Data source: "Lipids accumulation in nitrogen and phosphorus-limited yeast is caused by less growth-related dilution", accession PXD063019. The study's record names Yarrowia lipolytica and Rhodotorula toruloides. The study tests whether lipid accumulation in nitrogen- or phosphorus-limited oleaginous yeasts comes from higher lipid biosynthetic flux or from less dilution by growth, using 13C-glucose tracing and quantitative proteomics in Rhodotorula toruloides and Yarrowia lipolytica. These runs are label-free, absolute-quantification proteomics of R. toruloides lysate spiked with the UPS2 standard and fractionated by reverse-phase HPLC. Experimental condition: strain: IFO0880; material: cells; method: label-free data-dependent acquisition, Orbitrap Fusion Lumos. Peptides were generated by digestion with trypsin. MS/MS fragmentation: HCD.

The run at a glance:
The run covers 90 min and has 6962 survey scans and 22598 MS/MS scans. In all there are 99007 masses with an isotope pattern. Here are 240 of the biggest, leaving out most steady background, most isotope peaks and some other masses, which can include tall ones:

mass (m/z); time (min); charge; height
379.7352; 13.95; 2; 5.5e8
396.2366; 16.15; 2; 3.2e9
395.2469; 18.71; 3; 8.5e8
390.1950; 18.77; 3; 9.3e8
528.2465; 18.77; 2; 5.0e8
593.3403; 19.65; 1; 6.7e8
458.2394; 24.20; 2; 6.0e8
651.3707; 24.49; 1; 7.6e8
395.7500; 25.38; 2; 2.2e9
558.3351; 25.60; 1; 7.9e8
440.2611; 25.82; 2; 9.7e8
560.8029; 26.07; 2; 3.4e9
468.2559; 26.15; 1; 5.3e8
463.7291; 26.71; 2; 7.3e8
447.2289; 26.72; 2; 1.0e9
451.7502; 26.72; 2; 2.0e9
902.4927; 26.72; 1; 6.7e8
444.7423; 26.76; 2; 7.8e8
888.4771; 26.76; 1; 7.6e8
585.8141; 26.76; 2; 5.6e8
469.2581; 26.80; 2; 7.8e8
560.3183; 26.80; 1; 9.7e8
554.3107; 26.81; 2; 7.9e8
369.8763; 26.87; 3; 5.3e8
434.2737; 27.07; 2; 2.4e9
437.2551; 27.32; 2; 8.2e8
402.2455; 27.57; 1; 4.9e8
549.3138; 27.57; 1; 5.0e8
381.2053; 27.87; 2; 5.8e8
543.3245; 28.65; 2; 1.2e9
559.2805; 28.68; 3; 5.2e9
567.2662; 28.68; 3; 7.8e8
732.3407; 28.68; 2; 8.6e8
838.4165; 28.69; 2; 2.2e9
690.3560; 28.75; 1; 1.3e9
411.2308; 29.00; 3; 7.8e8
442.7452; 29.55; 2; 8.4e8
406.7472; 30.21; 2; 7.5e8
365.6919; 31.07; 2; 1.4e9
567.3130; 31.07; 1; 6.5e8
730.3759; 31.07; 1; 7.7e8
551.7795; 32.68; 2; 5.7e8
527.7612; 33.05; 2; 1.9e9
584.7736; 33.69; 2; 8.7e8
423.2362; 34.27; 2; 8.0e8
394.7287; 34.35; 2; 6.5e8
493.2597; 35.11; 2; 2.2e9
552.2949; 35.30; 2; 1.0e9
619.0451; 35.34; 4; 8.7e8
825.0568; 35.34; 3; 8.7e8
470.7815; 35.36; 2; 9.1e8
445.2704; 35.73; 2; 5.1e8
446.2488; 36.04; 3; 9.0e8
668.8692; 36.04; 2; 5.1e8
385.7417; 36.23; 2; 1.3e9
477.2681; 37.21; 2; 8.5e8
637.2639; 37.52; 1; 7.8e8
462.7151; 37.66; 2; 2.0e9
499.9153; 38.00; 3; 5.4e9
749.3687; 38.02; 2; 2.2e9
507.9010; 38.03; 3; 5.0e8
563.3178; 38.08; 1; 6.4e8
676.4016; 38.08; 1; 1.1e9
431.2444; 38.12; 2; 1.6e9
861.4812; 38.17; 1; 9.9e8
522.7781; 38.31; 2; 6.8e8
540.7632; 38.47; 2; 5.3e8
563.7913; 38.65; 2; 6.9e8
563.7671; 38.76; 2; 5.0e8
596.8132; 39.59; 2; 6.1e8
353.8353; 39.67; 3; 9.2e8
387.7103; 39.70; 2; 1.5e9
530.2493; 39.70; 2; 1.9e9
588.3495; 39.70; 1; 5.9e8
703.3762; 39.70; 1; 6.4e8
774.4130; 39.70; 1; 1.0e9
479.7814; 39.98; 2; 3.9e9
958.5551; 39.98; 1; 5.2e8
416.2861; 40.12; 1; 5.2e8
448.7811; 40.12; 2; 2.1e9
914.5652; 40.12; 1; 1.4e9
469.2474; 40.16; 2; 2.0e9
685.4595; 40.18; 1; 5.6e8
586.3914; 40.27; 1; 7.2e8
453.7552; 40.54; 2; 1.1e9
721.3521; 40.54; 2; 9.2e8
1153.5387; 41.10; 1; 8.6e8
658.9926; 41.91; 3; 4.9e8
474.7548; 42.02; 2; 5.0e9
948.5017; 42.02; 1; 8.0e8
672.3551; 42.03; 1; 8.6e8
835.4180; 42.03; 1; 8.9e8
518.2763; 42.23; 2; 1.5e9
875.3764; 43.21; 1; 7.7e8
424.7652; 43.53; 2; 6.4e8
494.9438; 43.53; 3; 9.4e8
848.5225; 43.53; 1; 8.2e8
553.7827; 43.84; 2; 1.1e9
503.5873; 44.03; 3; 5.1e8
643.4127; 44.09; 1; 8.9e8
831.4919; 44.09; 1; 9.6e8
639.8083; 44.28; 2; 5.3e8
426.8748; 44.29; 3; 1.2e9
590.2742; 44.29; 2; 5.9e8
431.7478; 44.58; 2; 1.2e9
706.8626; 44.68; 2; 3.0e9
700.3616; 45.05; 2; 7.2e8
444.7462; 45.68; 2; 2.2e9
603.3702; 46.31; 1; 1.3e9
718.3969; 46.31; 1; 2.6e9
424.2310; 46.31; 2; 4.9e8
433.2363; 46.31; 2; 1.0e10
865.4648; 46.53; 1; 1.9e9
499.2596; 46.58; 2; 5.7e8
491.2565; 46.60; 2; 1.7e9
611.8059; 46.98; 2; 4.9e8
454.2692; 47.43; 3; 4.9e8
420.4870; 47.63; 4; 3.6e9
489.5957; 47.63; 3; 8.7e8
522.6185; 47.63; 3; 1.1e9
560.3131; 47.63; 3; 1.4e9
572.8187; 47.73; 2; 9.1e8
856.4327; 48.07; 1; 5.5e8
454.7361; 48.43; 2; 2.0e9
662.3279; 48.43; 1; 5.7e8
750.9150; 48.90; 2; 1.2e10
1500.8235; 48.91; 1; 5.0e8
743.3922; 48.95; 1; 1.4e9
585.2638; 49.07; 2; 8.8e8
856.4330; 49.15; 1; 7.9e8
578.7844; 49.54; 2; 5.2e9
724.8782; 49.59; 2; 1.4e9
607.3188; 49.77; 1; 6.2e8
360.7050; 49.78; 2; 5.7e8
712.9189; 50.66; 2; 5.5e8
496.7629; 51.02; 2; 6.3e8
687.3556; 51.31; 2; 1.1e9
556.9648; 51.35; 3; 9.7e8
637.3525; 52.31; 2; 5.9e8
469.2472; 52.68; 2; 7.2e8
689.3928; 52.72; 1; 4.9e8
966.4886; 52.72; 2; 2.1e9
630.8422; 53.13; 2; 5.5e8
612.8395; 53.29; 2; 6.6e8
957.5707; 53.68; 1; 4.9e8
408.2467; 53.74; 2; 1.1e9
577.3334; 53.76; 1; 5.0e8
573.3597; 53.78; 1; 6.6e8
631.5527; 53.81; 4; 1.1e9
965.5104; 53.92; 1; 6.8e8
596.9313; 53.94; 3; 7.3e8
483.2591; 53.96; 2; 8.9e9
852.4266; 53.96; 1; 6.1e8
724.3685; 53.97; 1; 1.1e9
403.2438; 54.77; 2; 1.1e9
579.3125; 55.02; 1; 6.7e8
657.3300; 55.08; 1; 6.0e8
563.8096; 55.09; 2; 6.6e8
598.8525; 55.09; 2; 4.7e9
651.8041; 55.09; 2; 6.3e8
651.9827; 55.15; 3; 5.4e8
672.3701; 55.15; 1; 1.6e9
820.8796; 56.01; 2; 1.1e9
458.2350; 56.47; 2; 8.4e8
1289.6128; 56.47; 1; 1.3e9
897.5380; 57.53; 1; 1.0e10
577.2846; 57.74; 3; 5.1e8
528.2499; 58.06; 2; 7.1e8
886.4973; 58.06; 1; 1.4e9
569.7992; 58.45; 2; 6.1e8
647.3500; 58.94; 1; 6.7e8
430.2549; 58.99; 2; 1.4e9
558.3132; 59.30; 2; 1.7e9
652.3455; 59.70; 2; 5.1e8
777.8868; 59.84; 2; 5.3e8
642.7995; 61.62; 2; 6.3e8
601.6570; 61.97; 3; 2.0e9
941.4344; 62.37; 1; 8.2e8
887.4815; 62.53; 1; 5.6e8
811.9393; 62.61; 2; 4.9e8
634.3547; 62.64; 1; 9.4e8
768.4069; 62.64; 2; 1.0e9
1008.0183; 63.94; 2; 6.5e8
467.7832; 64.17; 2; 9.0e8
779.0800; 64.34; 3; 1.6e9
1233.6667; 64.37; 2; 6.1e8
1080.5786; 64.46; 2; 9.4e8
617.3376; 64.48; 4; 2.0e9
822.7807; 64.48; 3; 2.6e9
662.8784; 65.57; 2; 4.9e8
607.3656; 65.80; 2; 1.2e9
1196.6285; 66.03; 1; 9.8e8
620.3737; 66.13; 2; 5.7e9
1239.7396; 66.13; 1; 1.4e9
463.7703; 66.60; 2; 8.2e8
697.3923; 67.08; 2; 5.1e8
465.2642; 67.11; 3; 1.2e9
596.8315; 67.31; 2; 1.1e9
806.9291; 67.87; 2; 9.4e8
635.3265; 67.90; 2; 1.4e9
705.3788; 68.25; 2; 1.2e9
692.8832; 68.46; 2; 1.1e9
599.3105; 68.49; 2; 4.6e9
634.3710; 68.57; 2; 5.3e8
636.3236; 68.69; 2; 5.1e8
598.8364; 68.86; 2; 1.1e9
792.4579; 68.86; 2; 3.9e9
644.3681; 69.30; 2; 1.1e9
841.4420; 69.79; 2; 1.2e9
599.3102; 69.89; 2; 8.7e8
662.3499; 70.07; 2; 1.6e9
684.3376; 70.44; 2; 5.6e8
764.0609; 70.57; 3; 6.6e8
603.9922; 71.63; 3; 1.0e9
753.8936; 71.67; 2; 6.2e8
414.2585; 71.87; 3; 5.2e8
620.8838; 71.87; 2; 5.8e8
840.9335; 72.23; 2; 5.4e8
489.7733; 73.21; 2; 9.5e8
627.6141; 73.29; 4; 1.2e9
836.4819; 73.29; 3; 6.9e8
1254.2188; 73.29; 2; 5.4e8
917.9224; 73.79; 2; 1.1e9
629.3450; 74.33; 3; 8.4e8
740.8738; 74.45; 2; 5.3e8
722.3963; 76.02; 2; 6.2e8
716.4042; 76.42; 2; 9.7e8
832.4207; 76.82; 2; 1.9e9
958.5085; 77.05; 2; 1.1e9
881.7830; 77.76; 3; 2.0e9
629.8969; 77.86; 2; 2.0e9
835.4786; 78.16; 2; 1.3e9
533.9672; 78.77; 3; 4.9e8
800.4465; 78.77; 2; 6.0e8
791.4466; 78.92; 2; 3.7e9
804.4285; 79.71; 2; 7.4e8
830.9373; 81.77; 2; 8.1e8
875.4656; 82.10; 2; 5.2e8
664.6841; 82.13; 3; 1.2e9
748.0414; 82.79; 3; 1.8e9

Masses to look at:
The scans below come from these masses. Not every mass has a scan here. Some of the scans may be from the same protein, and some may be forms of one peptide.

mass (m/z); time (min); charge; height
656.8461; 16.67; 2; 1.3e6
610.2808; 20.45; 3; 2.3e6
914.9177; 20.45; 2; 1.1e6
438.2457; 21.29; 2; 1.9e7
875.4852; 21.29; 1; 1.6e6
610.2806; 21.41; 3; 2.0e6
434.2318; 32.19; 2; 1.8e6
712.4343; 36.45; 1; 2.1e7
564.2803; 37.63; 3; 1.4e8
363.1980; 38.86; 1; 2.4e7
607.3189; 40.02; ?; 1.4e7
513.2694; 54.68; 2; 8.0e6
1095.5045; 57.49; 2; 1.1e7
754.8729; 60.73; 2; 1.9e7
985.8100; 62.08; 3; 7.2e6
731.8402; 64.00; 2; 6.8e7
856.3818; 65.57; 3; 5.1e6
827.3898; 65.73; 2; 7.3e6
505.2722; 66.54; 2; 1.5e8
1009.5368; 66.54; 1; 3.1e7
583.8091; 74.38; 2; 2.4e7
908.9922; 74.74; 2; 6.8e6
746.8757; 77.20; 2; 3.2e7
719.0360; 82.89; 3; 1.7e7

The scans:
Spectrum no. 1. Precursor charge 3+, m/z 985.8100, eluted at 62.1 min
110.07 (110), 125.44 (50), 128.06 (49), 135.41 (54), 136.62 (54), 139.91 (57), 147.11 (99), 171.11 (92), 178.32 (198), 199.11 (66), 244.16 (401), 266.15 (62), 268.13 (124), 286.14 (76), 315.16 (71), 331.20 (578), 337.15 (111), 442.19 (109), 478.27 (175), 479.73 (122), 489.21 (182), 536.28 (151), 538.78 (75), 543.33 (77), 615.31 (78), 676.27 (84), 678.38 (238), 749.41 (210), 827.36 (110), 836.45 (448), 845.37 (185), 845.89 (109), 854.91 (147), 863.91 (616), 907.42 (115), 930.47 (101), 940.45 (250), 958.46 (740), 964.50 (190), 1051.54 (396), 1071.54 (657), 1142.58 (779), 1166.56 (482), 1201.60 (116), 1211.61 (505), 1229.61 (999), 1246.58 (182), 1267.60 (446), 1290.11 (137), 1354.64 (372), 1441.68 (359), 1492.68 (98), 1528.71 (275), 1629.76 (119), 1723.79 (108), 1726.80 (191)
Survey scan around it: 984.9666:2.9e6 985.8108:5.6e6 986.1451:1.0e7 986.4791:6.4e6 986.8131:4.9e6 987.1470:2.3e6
Fragment ions:
147.11 y1
244.16 y2
331.20 y3
478.27 y4
678.38 y6
749.41 y7
836.45 y8
964.50 y9
1051.54 y10
1166.56 y11
1267.60 y12
1354.64 y13
1441.68 y14
1528.71 y15
1629.76 y16
1726.80 y17
863.91 y17^2
907.42 y18^2
489.21 b4
337.15 b6^2
845.37 b8
958.46 b9
479.73 b9^2
1071.54 b10
536.28 b10^2
1142.58 b11
1229.61 b12
615.31 b12^2
854.91 y17-H2O^2
827.36 b8-H2O
940.45 b9-H2O
1211.61 b12-H2O
930.47 a9
171.11 internal PT-CO
199.11 internal PT
268.13 internal SPT-H2O
286.14 internal SPT
110.07 immonium H
Best candidate: SYTHPSATLIASPTSSSTDSQSASLFSPK [confident]

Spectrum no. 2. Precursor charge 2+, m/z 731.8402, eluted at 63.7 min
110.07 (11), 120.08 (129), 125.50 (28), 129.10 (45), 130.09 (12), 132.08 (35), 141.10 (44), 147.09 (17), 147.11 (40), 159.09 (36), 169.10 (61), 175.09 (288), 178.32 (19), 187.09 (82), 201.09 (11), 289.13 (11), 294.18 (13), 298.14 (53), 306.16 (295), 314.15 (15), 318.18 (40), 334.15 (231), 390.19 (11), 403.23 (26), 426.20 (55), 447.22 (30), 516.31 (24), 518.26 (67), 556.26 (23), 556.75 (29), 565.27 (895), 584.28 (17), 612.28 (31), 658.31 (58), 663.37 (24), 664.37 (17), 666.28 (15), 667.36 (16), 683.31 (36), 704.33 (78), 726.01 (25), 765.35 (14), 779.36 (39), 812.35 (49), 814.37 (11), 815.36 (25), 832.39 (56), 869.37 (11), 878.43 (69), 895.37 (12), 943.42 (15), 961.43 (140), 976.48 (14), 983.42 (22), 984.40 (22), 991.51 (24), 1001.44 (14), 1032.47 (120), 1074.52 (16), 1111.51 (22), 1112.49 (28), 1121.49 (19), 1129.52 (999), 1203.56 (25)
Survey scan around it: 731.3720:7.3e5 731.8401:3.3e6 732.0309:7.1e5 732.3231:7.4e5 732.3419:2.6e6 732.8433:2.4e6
Fragment ions:
147.11 y1
318.18 y3
447.22 y4
518.26 y5
704.33 y6
832.39 y7
961.43 y8
1032.47 y9
1129.52 y10
565.27 y10^2
658.31 y11^2
334.15 b2
129.10 y1-H2O
130.09 y1-NH3
815.36 y7-NH3
943.42 y8-H2O
1111.51 y10-H2O
1112.49 y10-NH3
556.26 y10-H2O^2
556.75 y10-NH3^2
306.16 a2
141.10 internal PA-CO
169.10 internal PA
201.09 internal AE
298.14 internal PAE
426.20 internal PAEQ
612.28 internal PAEQW
683.31 internal PAEQWA
120.08 immonium F
159.09 immonium W
Best candidate: FWPAEQWAEGNK [confident]

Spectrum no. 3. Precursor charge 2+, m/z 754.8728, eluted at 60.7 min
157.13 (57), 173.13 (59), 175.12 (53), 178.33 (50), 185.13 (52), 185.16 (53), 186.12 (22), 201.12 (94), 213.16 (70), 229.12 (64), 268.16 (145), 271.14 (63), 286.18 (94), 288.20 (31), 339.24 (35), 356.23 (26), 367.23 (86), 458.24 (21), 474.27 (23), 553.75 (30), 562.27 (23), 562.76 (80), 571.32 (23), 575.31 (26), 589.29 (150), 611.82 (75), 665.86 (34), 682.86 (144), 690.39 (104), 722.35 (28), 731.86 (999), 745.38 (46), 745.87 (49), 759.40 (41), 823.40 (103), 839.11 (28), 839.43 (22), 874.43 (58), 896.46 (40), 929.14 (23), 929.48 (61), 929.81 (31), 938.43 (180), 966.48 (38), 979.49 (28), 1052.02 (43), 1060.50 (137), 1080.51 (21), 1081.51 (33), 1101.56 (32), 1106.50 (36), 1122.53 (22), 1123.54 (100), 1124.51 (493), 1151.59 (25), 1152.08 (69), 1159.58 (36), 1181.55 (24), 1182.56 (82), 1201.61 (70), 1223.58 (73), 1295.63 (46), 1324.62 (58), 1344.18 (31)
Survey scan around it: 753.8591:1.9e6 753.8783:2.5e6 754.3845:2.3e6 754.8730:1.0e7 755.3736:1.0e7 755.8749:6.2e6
Fragment ions:
175.12 y1
288.20 y2
474.27 y4
575.31 y5
722.35 y6
823.40 y7
938.43 y8
1124.51 y9
562.76 y9^2
1223.58 y10
1324.62 y11
185.13 b2
286.18 b3
571.32 b5
759.40 y7-CH4SO
874.43 y8-CH4SO
1060.50 y9-CH4SO
1106.50 y9-H2O
553.75 y9-H2O^2
268.16 b3-H2O
367.23 b4-H2O
157.13 a2
745.87 prec-H2O^2
Best candidate: ALTVWDTM[+15.9949]TGEIR [confident]

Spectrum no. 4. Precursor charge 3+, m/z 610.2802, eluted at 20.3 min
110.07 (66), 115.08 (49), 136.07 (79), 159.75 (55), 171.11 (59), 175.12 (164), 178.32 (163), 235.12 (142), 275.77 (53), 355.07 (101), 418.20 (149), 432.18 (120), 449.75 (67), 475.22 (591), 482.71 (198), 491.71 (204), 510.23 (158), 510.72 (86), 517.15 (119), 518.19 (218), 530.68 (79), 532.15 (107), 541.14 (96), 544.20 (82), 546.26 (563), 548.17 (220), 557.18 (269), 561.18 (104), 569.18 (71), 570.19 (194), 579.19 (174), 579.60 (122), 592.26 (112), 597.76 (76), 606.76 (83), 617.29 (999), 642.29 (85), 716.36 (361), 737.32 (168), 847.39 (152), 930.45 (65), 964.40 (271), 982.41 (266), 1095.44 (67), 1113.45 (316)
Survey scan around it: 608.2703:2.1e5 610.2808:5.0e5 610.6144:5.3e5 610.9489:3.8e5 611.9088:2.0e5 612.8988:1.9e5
Fragment ions:
175.12 y1
418.20 y4
475.22 y5
546.26 y6
617.29 y7
716.36 y8
235.12 b2
737.32 b7
982.41 b10
491.71 b10^2
1113.45 b11
606.76 b12^2
930.45 y10-H2O
432.18 b9-H2O^2
964.40 b10-H2O
482.71 b10-H2O^2
1095.44 b11-H2O
597.76 b12-H2O^2
110.07 immonium H
Best candidate: HPTSEGQSGTMVAAGGADR [confident]

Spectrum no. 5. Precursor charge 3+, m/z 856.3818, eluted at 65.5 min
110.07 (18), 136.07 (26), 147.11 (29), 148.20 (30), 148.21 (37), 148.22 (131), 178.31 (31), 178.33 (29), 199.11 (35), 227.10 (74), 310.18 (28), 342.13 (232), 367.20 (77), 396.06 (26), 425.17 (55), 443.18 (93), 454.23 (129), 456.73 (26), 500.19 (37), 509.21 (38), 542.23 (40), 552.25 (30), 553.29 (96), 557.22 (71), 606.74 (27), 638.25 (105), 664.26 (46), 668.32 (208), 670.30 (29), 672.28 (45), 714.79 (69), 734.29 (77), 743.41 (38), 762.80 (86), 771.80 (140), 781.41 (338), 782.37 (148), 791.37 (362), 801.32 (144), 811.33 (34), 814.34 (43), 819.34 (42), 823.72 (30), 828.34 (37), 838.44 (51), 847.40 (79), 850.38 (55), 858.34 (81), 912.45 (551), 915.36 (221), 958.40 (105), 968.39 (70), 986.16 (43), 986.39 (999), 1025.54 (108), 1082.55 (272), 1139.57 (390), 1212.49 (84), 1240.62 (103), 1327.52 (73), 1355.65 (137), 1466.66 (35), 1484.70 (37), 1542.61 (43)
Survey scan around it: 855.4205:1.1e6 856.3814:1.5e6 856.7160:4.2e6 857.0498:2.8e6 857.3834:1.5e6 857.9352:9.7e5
Fragment ions:
147.11 y1
310.18 y2
367.20 y3
454.23 y4
553.29 y5
668.32 y6
781.41 y7
912.45 y8
456.73 y8^2
1025.54 y9
1082.55 y10
1139.57 y11
1240.62 y12
1355.65 y13
1484.70 y14
791.37 y15^2
509.21 b5
638.25 b6
801.32 b7
858.34 b8
915.36 b9
986.39 b10
542.23 b11^2
1212.49 b12
606.74 b12^2
1327.52 b13
664.26 b13^2
714.79 b14^2
1542.61 b16
771.80 b16^2
828.34 b17^2
1466.66 y14-H2O
782.37 y15-H2O^2
968.39 b10-H2O
734.29 b15-H2O^2
762.80 b16-H2O^2
819.34 b17-H2O^2
958.40 a10
850.38 prec-H2O^3
199.11 internal PE-CO
227.10 internal PE
342.13 internal PED
443.18 internal PEDT
557.22 internal PEDTGG
110.07 immonium H
136.07 immonium Y
Best candidate: DAQGHEYGGAPEDTGGLMLDVSGYK [confident]

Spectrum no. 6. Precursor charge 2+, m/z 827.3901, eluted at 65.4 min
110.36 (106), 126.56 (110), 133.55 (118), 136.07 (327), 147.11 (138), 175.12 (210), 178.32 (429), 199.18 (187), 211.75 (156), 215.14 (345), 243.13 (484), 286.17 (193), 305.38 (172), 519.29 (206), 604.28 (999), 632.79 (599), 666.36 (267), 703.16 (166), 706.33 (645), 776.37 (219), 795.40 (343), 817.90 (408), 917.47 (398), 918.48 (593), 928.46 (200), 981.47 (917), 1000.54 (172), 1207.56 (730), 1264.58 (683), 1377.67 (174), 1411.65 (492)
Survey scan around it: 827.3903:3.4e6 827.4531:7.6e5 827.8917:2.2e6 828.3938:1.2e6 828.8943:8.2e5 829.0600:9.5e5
Fragment ions:
175.12 y1
519.29 y5
666.36 y6
795.40 y7
981.47 y9
1207.56 y11
604.28 y11^2
1264.58 y12
632.79 y12^2
1411.65 y13
706.33 y13^2
243.13 b2
215.14 a2
Best candidate: IEFGPEGEEFGSSLR [confident]

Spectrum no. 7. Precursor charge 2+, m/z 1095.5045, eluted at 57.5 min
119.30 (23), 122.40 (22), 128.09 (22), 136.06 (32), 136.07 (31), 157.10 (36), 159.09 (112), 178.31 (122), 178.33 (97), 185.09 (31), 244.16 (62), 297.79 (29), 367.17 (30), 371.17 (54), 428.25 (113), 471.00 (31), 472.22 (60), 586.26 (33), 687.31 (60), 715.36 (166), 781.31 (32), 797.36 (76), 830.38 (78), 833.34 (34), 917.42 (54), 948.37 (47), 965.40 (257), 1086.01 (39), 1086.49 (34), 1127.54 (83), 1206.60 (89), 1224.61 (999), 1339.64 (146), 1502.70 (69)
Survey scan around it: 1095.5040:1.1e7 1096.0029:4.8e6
Fragment ions:
244.16 y2
428.25 y4
715.36 y7
830.38 y8
917.42 y9
1127.54 y11
1224.61 y12
1339.64 y13
1502.70 y14
185.09 b2
371.17 b3
472.22 b4
586.26 b5
687.31 b6
965.40 b8
1206.60 y12-H2O
833.34 b7-NH3
948.37 b8-NH3
157.10 a2
1086.01 prec-H2O^2
1086.49 prec-NH3^2
136.07 immonium Y
159.09 immonium W
Best candidate: SPWTNTYDPPLSDGTEPSPK as its M+1 isotope [confident]

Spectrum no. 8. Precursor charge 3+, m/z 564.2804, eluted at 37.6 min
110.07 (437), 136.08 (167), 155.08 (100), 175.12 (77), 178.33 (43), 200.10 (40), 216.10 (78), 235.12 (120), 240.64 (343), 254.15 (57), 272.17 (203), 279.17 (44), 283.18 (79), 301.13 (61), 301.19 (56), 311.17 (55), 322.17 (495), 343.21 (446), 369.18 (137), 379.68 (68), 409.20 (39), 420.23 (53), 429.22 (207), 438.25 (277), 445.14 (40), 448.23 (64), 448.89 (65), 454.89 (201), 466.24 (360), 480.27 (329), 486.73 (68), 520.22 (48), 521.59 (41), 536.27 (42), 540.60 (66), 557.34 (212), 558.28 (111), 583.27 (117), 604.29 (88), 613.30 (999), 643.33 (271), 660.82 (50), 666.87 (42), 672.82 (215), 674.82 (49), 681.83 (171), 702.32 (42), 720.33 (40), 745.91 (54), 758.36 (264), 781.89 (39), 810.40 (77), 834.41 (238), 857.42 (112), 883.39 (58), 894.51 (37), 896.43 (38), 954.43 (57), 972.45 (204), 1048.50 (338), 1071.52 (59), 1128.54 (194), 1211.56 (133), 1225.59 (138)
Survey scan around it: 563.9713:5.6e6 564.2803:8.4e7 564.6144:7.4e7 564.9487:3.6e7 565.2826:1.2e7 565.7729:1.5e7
Fragment ions: no assignments
Best candidate: no reliable match

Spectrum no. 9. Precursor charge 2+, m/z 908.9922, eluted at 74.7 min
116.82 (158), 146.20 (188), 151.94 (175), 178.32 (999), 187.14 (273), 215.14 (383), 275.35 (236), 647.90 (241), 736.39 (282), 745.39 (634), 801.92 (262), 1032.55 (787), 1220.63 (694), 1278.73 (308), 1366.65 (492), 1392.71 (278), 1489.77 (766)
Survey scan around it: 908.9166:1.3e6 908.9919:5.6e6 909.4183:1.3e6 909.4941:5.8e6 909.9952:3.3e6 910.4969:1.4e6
Fragment ions:
1032.55 y9
1220.63 y11
1392.71 y13
1489.77 y14
745.39 y14^2
801.92 y15^2
215.14 b2
736.39 y14-H2O^2
187.14 a2
Best candidate: TLLPTATSPANDTLFVR [probable]

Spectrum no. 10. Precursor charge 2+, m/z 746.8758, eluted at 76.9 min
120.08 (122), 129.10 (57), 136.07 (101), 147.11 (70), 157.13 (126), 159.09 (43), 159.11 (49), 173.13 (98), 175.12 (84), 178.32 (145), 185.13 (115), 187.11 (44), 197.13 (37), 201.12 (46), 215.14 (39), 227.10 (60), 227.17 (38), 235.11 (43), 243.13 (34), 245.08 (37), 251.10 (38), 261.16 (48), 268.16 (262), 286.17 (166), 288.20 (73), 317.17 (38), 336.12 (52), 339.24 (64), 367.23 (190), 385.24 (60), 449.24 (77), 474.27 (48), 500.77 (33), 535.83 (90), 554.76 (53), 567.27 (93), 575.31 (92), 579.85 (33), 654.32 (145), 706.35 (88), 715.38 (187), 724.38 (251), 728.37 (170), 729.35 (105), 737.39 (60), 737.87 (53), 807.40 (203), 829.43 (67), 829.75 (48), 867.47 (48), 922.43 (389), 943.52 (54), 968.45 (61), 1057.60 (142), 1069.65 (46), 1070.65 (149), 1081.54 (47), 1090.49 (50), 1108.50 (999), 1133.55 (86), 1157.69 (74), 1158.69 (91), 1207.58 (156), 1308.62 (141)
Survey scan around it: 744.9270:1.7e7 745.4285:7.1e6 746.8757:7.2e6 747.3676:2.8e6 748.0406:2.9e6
Relative to scan 3, this peptide measures about 15.99 Da lighter. Shared peaks include that scan's b2, b3, y1, y2, y4 and y5. Shifted by that mass, divided by the ion's charge: that scan's y6 to 706.35, y7 to 807.40, y8 to 922.43, y9 to 1108.50, y9^2 to 554.76.
Fragment ions:
175.12 y1
288.20 y2
474.27 y4
575.31 y5
706.35 y6
807.40 y7
922.43 y8
1108.50 y9
554.76 y9^2
1207.58 y10
1308.62 y11
185.13 b2
286.17 b3
385.24 b4
1090.49 y9-H2O
268.16 b3-H2O
367.23 b4-H2O
157.13 a2
737.87 prec-H2O^2
173.13 internal TV-CO
197.13 internal LT-H2O
201.12 internal TV
215.14 internal LT
243.13 internal EI
159.09 immonium W
Best candidate: ALTVWDTMTGEIR [confident]

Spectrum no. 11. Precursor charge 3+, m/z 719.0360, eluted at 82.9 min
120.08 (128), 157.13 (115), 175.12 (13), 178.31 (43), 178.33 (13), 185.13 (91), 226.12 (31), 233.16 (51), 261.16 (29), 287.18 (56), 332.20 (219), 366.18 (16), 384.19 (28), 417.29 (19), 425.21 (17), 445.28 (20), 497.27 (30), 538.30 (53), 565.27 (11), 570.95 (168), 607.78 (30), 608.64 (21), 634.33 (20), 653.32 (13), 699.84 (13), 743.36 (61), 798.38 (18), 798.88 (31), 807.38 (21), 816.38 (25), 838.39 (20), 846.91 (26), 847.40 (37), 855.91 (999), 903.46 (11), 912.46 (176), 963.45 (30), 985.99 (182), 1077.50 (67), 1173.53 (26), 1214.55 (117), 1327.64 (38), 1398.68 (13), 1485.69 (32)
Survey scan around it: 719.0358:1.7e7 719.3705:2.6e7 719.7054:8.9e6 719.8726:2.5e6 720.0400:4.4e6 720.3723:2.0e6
Fragment ions:
175.12 y1
425.21 y3
538.30 y4
653.32 y5
816.38 y6
963.45 y7
1077.50 y8
1214.55 y9
607.78 y9^2
1327.64 y10
1398.68 y11
699.84 y11^2
743.36 y12^2
807.38 y13^2
855.91 y14^2
912.46 y15^2
608.64 y15^3
985.99 y16^2
185.13 b2
332.20 b3
445.28 b4
798.38 y6-H2O
798.88 y13-NH3^2
846.91 y14-H2O^2
847.40 y14-NH3^2
903.46 y15-H2O^2
157.13 a2
417.29 a4
226.12 internal PQ
233.16 internal LF-CO
261.16 internal LF
384.19 internal PQSA
497.27 internal PQSAI
634.33 internal PQSAIH
120.08 immonium F
Best candidate: ALFLPQSAIHNFYDISYR [confident]

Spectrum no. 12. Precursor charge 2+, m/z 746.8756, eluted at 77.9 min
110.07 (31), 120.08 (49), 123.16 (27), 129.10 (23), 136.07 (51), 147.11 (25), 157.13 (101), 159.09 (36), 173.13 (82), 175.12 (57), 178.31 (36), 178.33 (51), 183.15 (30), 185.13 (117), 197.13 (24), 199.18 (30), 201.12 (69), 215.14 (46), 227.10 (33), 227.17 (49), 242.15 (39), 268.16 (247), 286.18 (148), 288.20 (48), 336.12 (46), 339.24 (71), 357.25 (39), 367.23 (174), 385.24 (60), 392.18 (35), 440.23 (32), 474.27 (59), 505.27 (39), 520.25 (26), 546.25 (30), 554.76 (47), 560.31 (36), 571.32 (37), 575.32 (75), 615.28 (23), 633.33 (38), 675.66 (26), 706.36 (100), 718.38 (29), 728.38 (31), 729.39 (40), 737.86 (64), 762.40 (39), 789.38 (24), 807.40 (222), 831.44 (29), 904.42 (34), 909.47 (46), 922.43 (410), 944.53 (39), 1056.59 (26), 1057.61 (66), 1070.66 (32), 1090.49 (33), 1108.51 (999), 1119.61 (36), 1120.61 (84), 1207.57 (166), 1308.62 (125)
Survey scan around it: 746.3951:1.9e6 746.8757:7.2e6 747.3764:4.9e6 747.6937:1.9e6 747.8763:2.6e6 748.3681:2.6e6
The same precursor as scan 10. Shared peaks include that scan's y5, y6, y7, y8, y9, y9^2, y10 and y11.
Fragment ions:
175.12 y1
288.20 y2
474.27 y4
575.32 y5
706.36 y6
807.40 y7
922.43 y8
1108.51 y9
554.76 y9^2
1207.57 y10
1308.62 y11
185.13 b2
286.18 b3
385.24 b4
571.32 b5
789.38 y7-H2O
904.42 y8-H2O
1090.49 y9-H2O
546.25 y9-NH3^2
268.16 b3-H2O
367.23 b4-H2O
157.13 a2
357.25 a4
737.86 prec-H2O^2
173.13 internal TV-CO
197.13 internal LT-H2O
201.12 internal TV
215.14 internal LT
159.09 immonium W
Best candidate: ALTVWDTMTGEIR [confident]

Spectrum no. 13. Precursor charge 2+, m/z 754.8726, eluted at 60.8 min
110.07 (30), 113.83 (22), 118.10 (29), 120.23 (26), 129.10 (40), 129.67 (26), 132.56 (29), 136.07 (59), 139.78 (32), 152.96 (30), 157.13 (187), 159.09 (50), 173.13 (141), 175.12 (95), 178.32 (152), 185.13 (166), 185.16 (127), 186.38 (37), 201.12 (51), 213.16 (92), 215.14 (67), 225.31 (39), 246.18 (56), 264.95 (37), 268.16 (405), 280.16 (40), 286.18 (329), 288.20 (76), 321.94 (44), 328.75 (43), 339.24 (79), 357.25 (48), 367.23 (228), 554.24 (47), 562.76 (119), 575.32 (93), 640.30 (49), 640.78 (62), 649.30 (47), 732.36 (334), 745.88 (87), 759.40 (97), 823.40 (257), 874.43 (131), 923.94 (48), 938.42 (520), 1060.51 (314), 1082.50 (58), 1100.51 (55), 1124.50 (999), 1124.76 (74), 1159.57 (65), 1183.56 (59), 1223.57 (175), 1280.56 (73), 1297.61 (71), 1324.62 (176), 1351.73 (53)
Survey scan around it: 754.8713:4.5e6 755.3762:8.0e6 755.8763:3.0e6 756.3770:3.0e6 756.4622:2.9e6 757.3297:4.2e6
Same precursor as scan 3 and at about the same time. Shared peaks include that scan's y2, y5, y7, y8, y9, y9^2, y10 and y11.
Fragment ions:
175.12 y1
288.20 y2
575.32 y5
823.40 y7
938.42 y8
1124.50 y9
562.76 y9^2
1223.57 y10
1324.62 y11
185.13 b2
286.18 b3
759.40 y7-CH4SO
874.43 y8-CH4SO
1060.51 y9-CH4SO
554.24 y9-NH3^2
1159.57 y10-CH4SO
268.16 b3-H2O
367.23 b4-H2O
157.13 a2
173.13 internal TV-CO
201.12 internal TV
215.14 internal LT
159.09 immonium W
Best candidate: ALTVWDTM[+15.9949]TGEIR [confident]

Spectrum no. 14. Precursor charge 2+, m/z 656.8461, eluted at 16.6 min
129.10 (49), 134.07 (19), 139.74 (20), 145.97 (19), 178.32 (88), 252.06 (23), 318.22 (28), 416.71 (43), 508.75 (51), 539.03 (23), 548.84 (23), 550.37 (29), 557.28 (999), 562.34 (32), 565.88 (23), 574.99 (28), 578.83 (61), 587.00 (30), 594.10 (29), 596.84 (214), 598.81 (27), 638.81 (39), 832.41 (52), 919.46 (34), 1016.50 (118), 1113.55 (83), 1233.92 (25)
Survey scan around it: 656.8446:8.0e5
Fragment ions:
832.41 y8
416.71 y8^2
919.46 y9
1016.50 y10
508.75 y10^2
1113.55 y11
557.28 y11^2
Best candidate: AKPPSPSTSTSPR [probable]

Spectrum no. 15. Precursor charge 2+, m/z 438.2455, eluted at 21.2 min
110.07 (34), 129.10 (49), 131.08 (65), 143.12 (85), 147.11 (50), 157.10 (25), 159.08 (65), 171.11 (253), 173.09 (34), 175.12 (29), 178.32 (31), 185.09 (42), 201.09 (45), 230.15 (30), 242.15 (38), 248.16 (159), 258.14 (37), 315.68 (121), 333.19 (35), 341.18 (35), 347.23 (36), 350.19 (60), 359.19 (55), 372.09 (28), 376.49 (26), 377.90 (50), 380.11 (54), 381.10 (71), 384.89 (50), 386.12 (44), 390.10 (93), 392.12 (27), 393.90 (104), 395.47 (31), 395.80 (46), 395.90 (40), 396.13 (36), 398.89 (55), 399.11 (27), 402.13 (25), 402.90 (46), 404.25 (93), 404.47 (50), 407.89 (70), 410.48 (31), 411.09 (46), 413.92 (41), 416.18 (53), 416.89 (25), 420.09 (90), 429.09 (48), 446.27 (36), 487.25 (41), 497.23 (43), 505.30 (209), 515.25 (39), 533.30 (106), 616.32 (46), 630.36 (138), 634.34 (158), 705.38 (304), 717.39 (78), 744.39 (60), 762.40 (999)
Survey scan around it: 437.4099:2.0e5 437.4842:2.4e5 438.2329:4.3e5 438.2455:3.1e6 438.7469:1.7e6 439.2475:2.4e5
Fragment ions:
147.11 y1
248.16 y2
347.23 y3
404.25 y4
505.30 y5
634.34 y6
705.38 y7
762.40 y8
171.11 b2
242.15 b3
129.10 y1-H2O
230.15 y2-H2O
616.32 y6-H2O
744.39 y8-H2O
143.12 a2
131.08 internal TG-CO
157.10 internal GV
159.08 internal TG
173.09 internal AE-CO
201.09 internal AE
258.14 internal TGV
Best candidate: LGAETGVTK [confident]

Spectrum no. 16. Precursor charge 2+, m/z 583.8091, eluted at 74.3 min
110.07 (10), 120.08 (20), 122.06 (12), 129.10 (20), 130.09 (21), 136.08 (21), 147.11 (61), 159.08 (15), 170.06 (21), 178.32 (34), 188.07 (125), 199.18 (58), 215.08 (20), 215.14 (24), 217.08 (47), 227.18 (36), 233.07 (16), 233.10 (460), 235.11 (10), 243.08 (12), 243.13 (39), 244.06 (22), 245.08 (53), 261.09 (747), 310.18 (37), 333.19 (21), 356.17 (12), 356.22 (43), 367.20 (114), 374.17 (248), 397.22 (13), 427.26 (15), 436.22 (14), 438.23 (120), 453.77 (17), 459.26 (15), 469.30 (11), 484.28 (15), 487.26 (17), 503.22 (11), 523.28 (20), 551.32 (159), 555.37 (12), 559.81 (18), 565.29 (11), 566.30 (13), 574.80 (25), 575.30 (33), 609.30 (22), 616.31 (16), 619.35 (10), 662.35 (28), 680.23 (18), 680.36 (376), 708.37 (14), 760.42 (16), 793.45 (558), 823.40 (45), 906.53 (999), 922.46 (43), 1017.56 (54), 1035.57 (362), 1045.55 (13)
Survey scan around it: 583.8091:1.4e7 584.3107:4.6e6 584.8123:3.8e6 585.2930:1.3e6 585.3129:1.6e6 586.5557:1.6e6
Fragment ions:
147.11 y1
310.18 y2
367.20 y3
438.23 y4
551.32 y5
680.36 y6
793.45 y7
397.22 y7^2
906.53 y8
453.77 y8^2
1035.57 y9
261.09 b2
374.17 b3
487.26 b4
616.31 b5
129.10 y1-H2O
130.09 y1-NH3
662.35 y6-H2O
1017.56 y9-H2O
243.08 b2-H2O
356.17 b3-H2O
233.10 a2
459.26 a4
574.80 prec-H2O^2
575.30 prec-NH3^2
199.18 internal LL-CO
215.14 internal EL-CO
227.18 internal LL
243.13 internal EL
356.22 internal ELL
427.26 internal LELA
469.30 internal LLEL
136.08 immonium Y
Best candidate: MELLELAGYK [confident]

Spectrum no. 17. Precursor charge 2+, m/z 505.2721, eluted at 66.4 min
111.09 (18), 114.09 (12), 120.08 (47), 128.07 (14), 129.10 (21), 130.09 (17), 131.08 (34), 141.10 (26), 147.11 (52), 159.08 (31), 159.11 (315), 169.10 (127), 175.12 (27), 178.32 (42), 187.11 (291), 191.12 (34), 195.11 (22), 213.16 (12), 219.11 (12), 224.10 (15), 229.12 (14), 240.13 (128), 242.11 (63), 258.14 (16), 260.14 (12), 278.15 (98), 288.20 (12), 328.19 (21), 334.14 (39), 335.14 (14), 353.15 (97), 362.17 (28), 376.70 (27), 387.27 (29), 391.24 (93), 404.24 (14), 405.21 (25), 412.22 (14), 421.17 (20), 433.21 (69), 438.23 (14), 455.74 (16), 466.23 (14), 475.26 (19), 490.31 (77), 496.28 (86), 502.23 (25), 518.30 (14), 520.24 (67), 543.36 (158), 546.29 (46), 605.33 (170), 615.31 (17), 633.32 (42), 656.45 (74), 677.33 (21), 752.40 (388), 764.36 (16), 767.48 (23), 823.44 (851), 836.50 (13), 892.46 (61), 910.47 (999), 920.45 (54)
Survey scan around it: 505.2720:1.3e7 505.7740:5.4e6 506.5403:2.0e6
Fragment ions:
147.11 y1
278.15 y2
391.24 y3
490.31 y4
605.33 y5
752.40 y6
376.70 y6^2
823.44 y7
412.22 y7^2
910.47 y8
455.74 y8^2
187.11 b2
258.14 b3
405.21 b4
520.24 b5
129.10 y1-H2O
130.09 y1-NH3
260.14 y2-H2O
892.46 y8-H2O
169.10 b2-H2O
240.13 b3-H2O
502.23 b5-H2O
159.11 a2
131.08 internal SA-CO
159.08 internal SA
191.12 internal AF-CO
213.16 internal VI
219.11 internal AF
328.19 internal DVI
334.14 internal AFD
362.17 internal FDV
421.17 internal SAFD
433.21 internal AFDV
475.26 internal FDVI
120.08 immonium F
Best candidate: VSAFDVIMK [confident]

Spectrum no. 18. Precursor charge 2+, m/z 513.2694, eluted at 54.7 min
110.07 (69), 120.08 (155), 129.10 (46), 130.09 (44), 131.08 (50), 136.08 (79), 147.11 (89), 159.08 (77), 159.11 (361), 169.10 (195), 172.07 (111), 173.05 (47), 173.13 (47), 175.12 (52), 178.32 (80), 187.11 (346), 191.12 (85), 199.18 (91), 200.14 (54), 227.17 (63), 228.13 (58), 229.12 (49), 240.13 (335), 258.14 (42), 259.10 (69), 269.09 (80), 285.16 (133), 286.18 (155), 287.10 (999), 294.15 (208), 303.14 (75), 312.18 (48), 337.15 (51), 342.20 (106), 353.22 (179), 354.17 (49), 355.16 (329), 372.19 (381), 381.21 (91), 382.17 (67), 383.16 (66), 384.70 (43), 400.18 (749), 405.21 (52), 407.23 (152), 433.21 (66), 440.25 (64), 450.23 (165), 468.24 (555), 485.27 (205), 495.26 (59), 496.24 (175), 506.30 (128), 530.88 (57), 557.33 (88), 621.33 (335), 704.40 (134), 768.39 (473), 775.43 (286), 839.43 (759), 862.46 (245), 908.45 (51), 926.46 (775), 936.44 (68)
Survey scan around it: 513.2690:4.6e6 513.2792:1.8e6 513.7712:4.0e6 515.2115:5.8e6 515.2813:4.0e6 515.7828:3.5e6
Compared with scan 17, the neutral mass is about 15.99 Da heavier. Shared peaks include scan 17's b2, b3, b4 and y1. Moved by the same mass: scan 17's y2 to 294.15, y3 to 407.23, y4 to 506.30, y5 to 621.33, y6 to 768.39.
Fragment ions:
147.11 y1
294.15 y2
407.23 y3
506.30 y4
621.33 y5
768.39 y6
384.70 y6^2
839.43 y7
926.46 y8
187.11 b2
258.14 b3
405.21 b4
129.10 y1-H2O
130.09 y1-NH3
557.33 y5-CH4SO
704.40 y6-CH4SO
775.43 y7-CH4SO
862.46 y8-CH4SO
908.45 y8-H2O
169.10 b2-H2O
240.13 b3-H2O
159.11 a2
433.21 internal AFDV
120.08 immonium F
Best candidate: VSAFDVIM[+15.9949]K [confident]

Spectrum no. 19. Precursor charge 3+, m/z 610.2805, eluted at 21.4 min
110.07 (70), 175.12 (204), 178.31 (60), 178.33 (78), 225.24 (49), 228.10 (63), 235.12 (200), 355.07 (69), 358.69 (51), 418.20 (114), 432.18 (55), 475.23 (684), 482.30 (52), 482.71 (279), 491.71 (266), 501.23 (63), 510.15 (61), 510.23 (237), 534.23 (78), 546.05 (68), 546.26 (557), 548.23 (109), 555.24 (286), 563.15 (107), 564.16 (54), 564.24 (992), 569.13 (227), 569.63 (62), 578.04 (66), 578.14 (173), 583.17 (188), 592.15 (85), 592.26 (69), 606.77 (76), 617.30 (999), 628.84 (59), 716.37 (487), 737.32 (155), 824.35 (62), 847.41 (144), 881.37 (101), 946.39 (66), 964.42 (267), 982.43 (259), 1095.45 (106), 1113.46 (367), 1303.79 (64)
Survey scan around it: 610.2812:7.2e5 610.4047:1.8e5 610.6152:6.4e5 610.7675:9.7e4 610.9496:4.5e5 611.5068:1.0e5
Same precursor as scan 4. The peaks in common include scan 4's b11, b12^2, y1, y4, y5, y6, y7 and y8.
Fragment ions:
175.12 y1
418.20 y4
475.23 y5
546.26 y6
617.30 y7
716.37 y8
358.69 y8^2
847.41 y9
235.12 b2
737.32 b7
824.35 b8
881.37 b9
982.43 b10
491.71 b10^2
1113.46 b11
606.77 b12^2
534.23 b5-H2O
432.18 b9-H2O^2
964.42 b10-H2O
482.71 b10-H2O^2
1095.45 b11-H2O
548.23 b11-H2O^2
110.07 immonium H
Best candidate: HPTSEGQSGTMVAAGGADR [confident]

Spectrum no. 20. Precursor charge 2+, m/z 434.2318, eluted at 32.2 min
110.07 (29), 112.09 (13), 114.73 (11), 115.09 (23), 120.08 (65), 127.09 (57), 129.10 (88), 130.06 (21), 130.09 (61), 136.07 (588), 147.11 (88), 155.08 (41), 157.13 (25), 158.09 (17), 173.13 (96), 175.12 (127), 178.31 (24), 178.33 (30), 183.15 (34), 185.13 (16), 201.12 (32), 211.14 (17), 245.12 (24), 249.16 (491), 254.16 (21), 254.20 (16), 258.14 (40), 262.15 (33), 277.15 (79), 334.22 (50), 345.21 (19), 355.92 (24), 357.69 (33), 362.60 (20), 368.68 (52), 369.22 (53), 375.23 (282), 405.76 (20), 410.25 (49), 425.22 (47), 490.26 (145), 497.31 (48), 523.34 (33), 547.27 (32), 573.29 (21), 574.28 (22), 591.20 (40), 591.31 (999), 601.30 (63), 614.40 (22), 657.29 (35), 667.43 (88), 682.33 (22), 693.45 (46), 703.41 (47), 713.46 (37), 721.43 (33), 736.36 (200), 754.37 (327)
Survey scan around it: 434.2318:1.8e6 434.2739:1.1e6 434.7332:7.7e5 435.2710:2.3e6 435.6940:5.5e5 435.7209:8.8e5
Fragment ions:
175.12 y1
262.15 y2
375.23 y3
490.26 y4
591.31 y5
754.37 y6
277.15 b2
158.09 y1-NH3
245.12 y2-NH3
573.29 y5-H2O
574.28 y5-NH3
736.36 y6-H2O
368.68 y6-H2O^2
249.16 a2
425.22 prec-H2O^2
173.13 internal IS-CO
201.12 internal IS
112.09 immonium R-NH3
136.07 immonium Y
Best candidate: LYTDISR [confident]

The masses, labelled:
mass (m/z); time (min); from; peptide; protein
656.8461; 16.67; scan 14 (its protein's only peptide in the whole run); AKPPSPSTSTSPR; Uncharacterized protein (A0A0K3C8C4) (rests on one peptide)
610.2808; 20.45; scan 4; HPTSEGQSGTMVAAGGADR; Putative subunit of the heterotrimeric G protein (A0A2T0A5V4)
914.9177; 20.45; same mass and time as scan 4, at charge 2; HPTSEGQSGTMVAAGGADR; Putative subunit of the heterotrimeric G protein (A0A2T0A5V4)
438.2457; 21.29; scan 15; LGAETGVTK; Pterin-binding domain-containing protein (A0A2T0ABI3)
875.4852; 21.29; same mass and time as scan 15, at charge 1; LGAETGVTK; Pterin-binding domain-containing protein (A0A2T0ABI3)
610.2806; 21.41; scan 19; HPTSEGQSGTMVAAGGADR; Putative subunit of the heterotrimeric G protein (A0A2T0A5V4)
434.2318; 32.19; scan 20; LYTDISR; phosphatidate phosphatase (A0A0K3C714)
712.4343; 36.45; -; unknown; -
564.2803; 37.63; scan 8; unknown; -
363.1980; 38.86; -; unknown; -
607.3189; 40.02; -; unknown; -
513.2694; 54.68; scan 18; VSAFDVIM[+15.9949]K; Phosphoribosylaminoimidazole-succinocarboxamide synthase (A0A0K3C8G2)
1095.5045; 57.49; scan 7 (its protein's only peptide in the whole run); SPWTNTYDPPLSDGTEPSPK as its M+1 isotope; F-actin-capping protein subunit beta (A0A0K3CI44) (rests on one peptide)
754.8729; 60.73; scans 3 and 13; ALTVWDTM[+15.9949]TGEIR; Putative subunit of the heterotrimeric G protein (A0A2T0A5V4)
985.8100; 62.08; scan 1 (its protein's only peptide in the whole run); SYTHPSATLIASPTSSSTDSQSASLFSPK; BY PROTMAP: gi|342319019|gb|EGU10971.1| Proteophosphoglycan ppg4 [Rhodotorula glutinis ATCC 204091] (A0A0K3CNX1) (rests on one peptide)
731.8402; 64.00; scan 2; FWPAEQWAEGNK; Phosphoribosylaminoimidazole-succinocarboxamide synthase (A0A0K3C8G2)
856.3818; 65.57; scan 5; DAQGHEYGGAPEDTGGLMLDVSGYK; phosphatidate phosphatase (A0A0K3C714)
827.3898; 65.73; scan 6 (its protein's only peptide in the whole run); IEFGPEGEEFGSSLR; BY PROTMAP: gi|472583525|gb|EMS21158.1| galactose-proton symport [Rhodosporidium toruloides NP11] gi|647396887|emb|CDR39548.1| RHTO0S04e06304g1_1 [Rhodosporidium toruloides] (A0A0K3C6X8) (rests on one peptide)
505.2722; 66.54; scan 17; VSAFDVIMK; Phosphoribosylaminoimidazole-succinocarboxamide synthase (A0A0K3C8G2)
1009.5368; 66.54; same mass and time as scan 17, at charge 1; VSAFDVIMK; Phosphoribosylaminoimidazole-succinocarboxamide synthase (A0A0K3C8G2)
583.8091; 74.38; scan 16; MELLELAGYK; phosphatidate phosphatase (A0A0K3C714)
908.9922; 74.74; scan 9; TLLPTATSPANDTLFVR; Pterin-binding domain-containing protein (A0A2T0ABI3)
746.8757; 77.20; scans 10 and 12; ALTVWDTMTGEIR; Putative subunit of the heterotrimeric G protein (A0A2T0A5V4)
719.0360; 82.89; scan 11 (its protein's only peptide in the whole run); ALFLPQSAIHNFYDISYR; BY PROTMAP: gi|472587963|gb|EMS25459.1| alpha 1,2-mannosyltransferase, glycosyltransferase family 15 protein [Rhodosporidium toruloides NP11] gi|647401534|emb|CDR47845.1| RHTO0S15e02674g1_1 [Rhodos... (A0A0K3CGV9) (rests on one peptide)

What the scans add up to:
- Scans 2, 17 and 18: 2 peptides of Phosphoribosylaminoimidazole-succinocarboxamide synthase (FGENESH: predicted gene_1.763, A0A0K3C8G2). These scans cover residues 41-49 and 249-260 of its 320 residues.
- Scans 3, 4, 10, 12, 13 and 19: 2 peptides of Putative subunit of the heterotrimeric G protein (AAT19DRAFT_16141, A0A2T0A5V4). These scans cover residues 327-358 of its 397 residues.
- Scans 5, 16 and 20: 3 peptides of phosphatidate phosphatase (FGENESH: predicted gene_2.504, A0A0K3C714). These scans cover residues 375-399, 788-794 and 908-917 of its 1133 residues.
- Scans 9 and 15: 2 peptides of Pterin-binding domain-containing protein (AAT19DRAFT_14377, A0A2T0ABI3). These scans cover residues 152-168 and 355-363 of its 808 residues.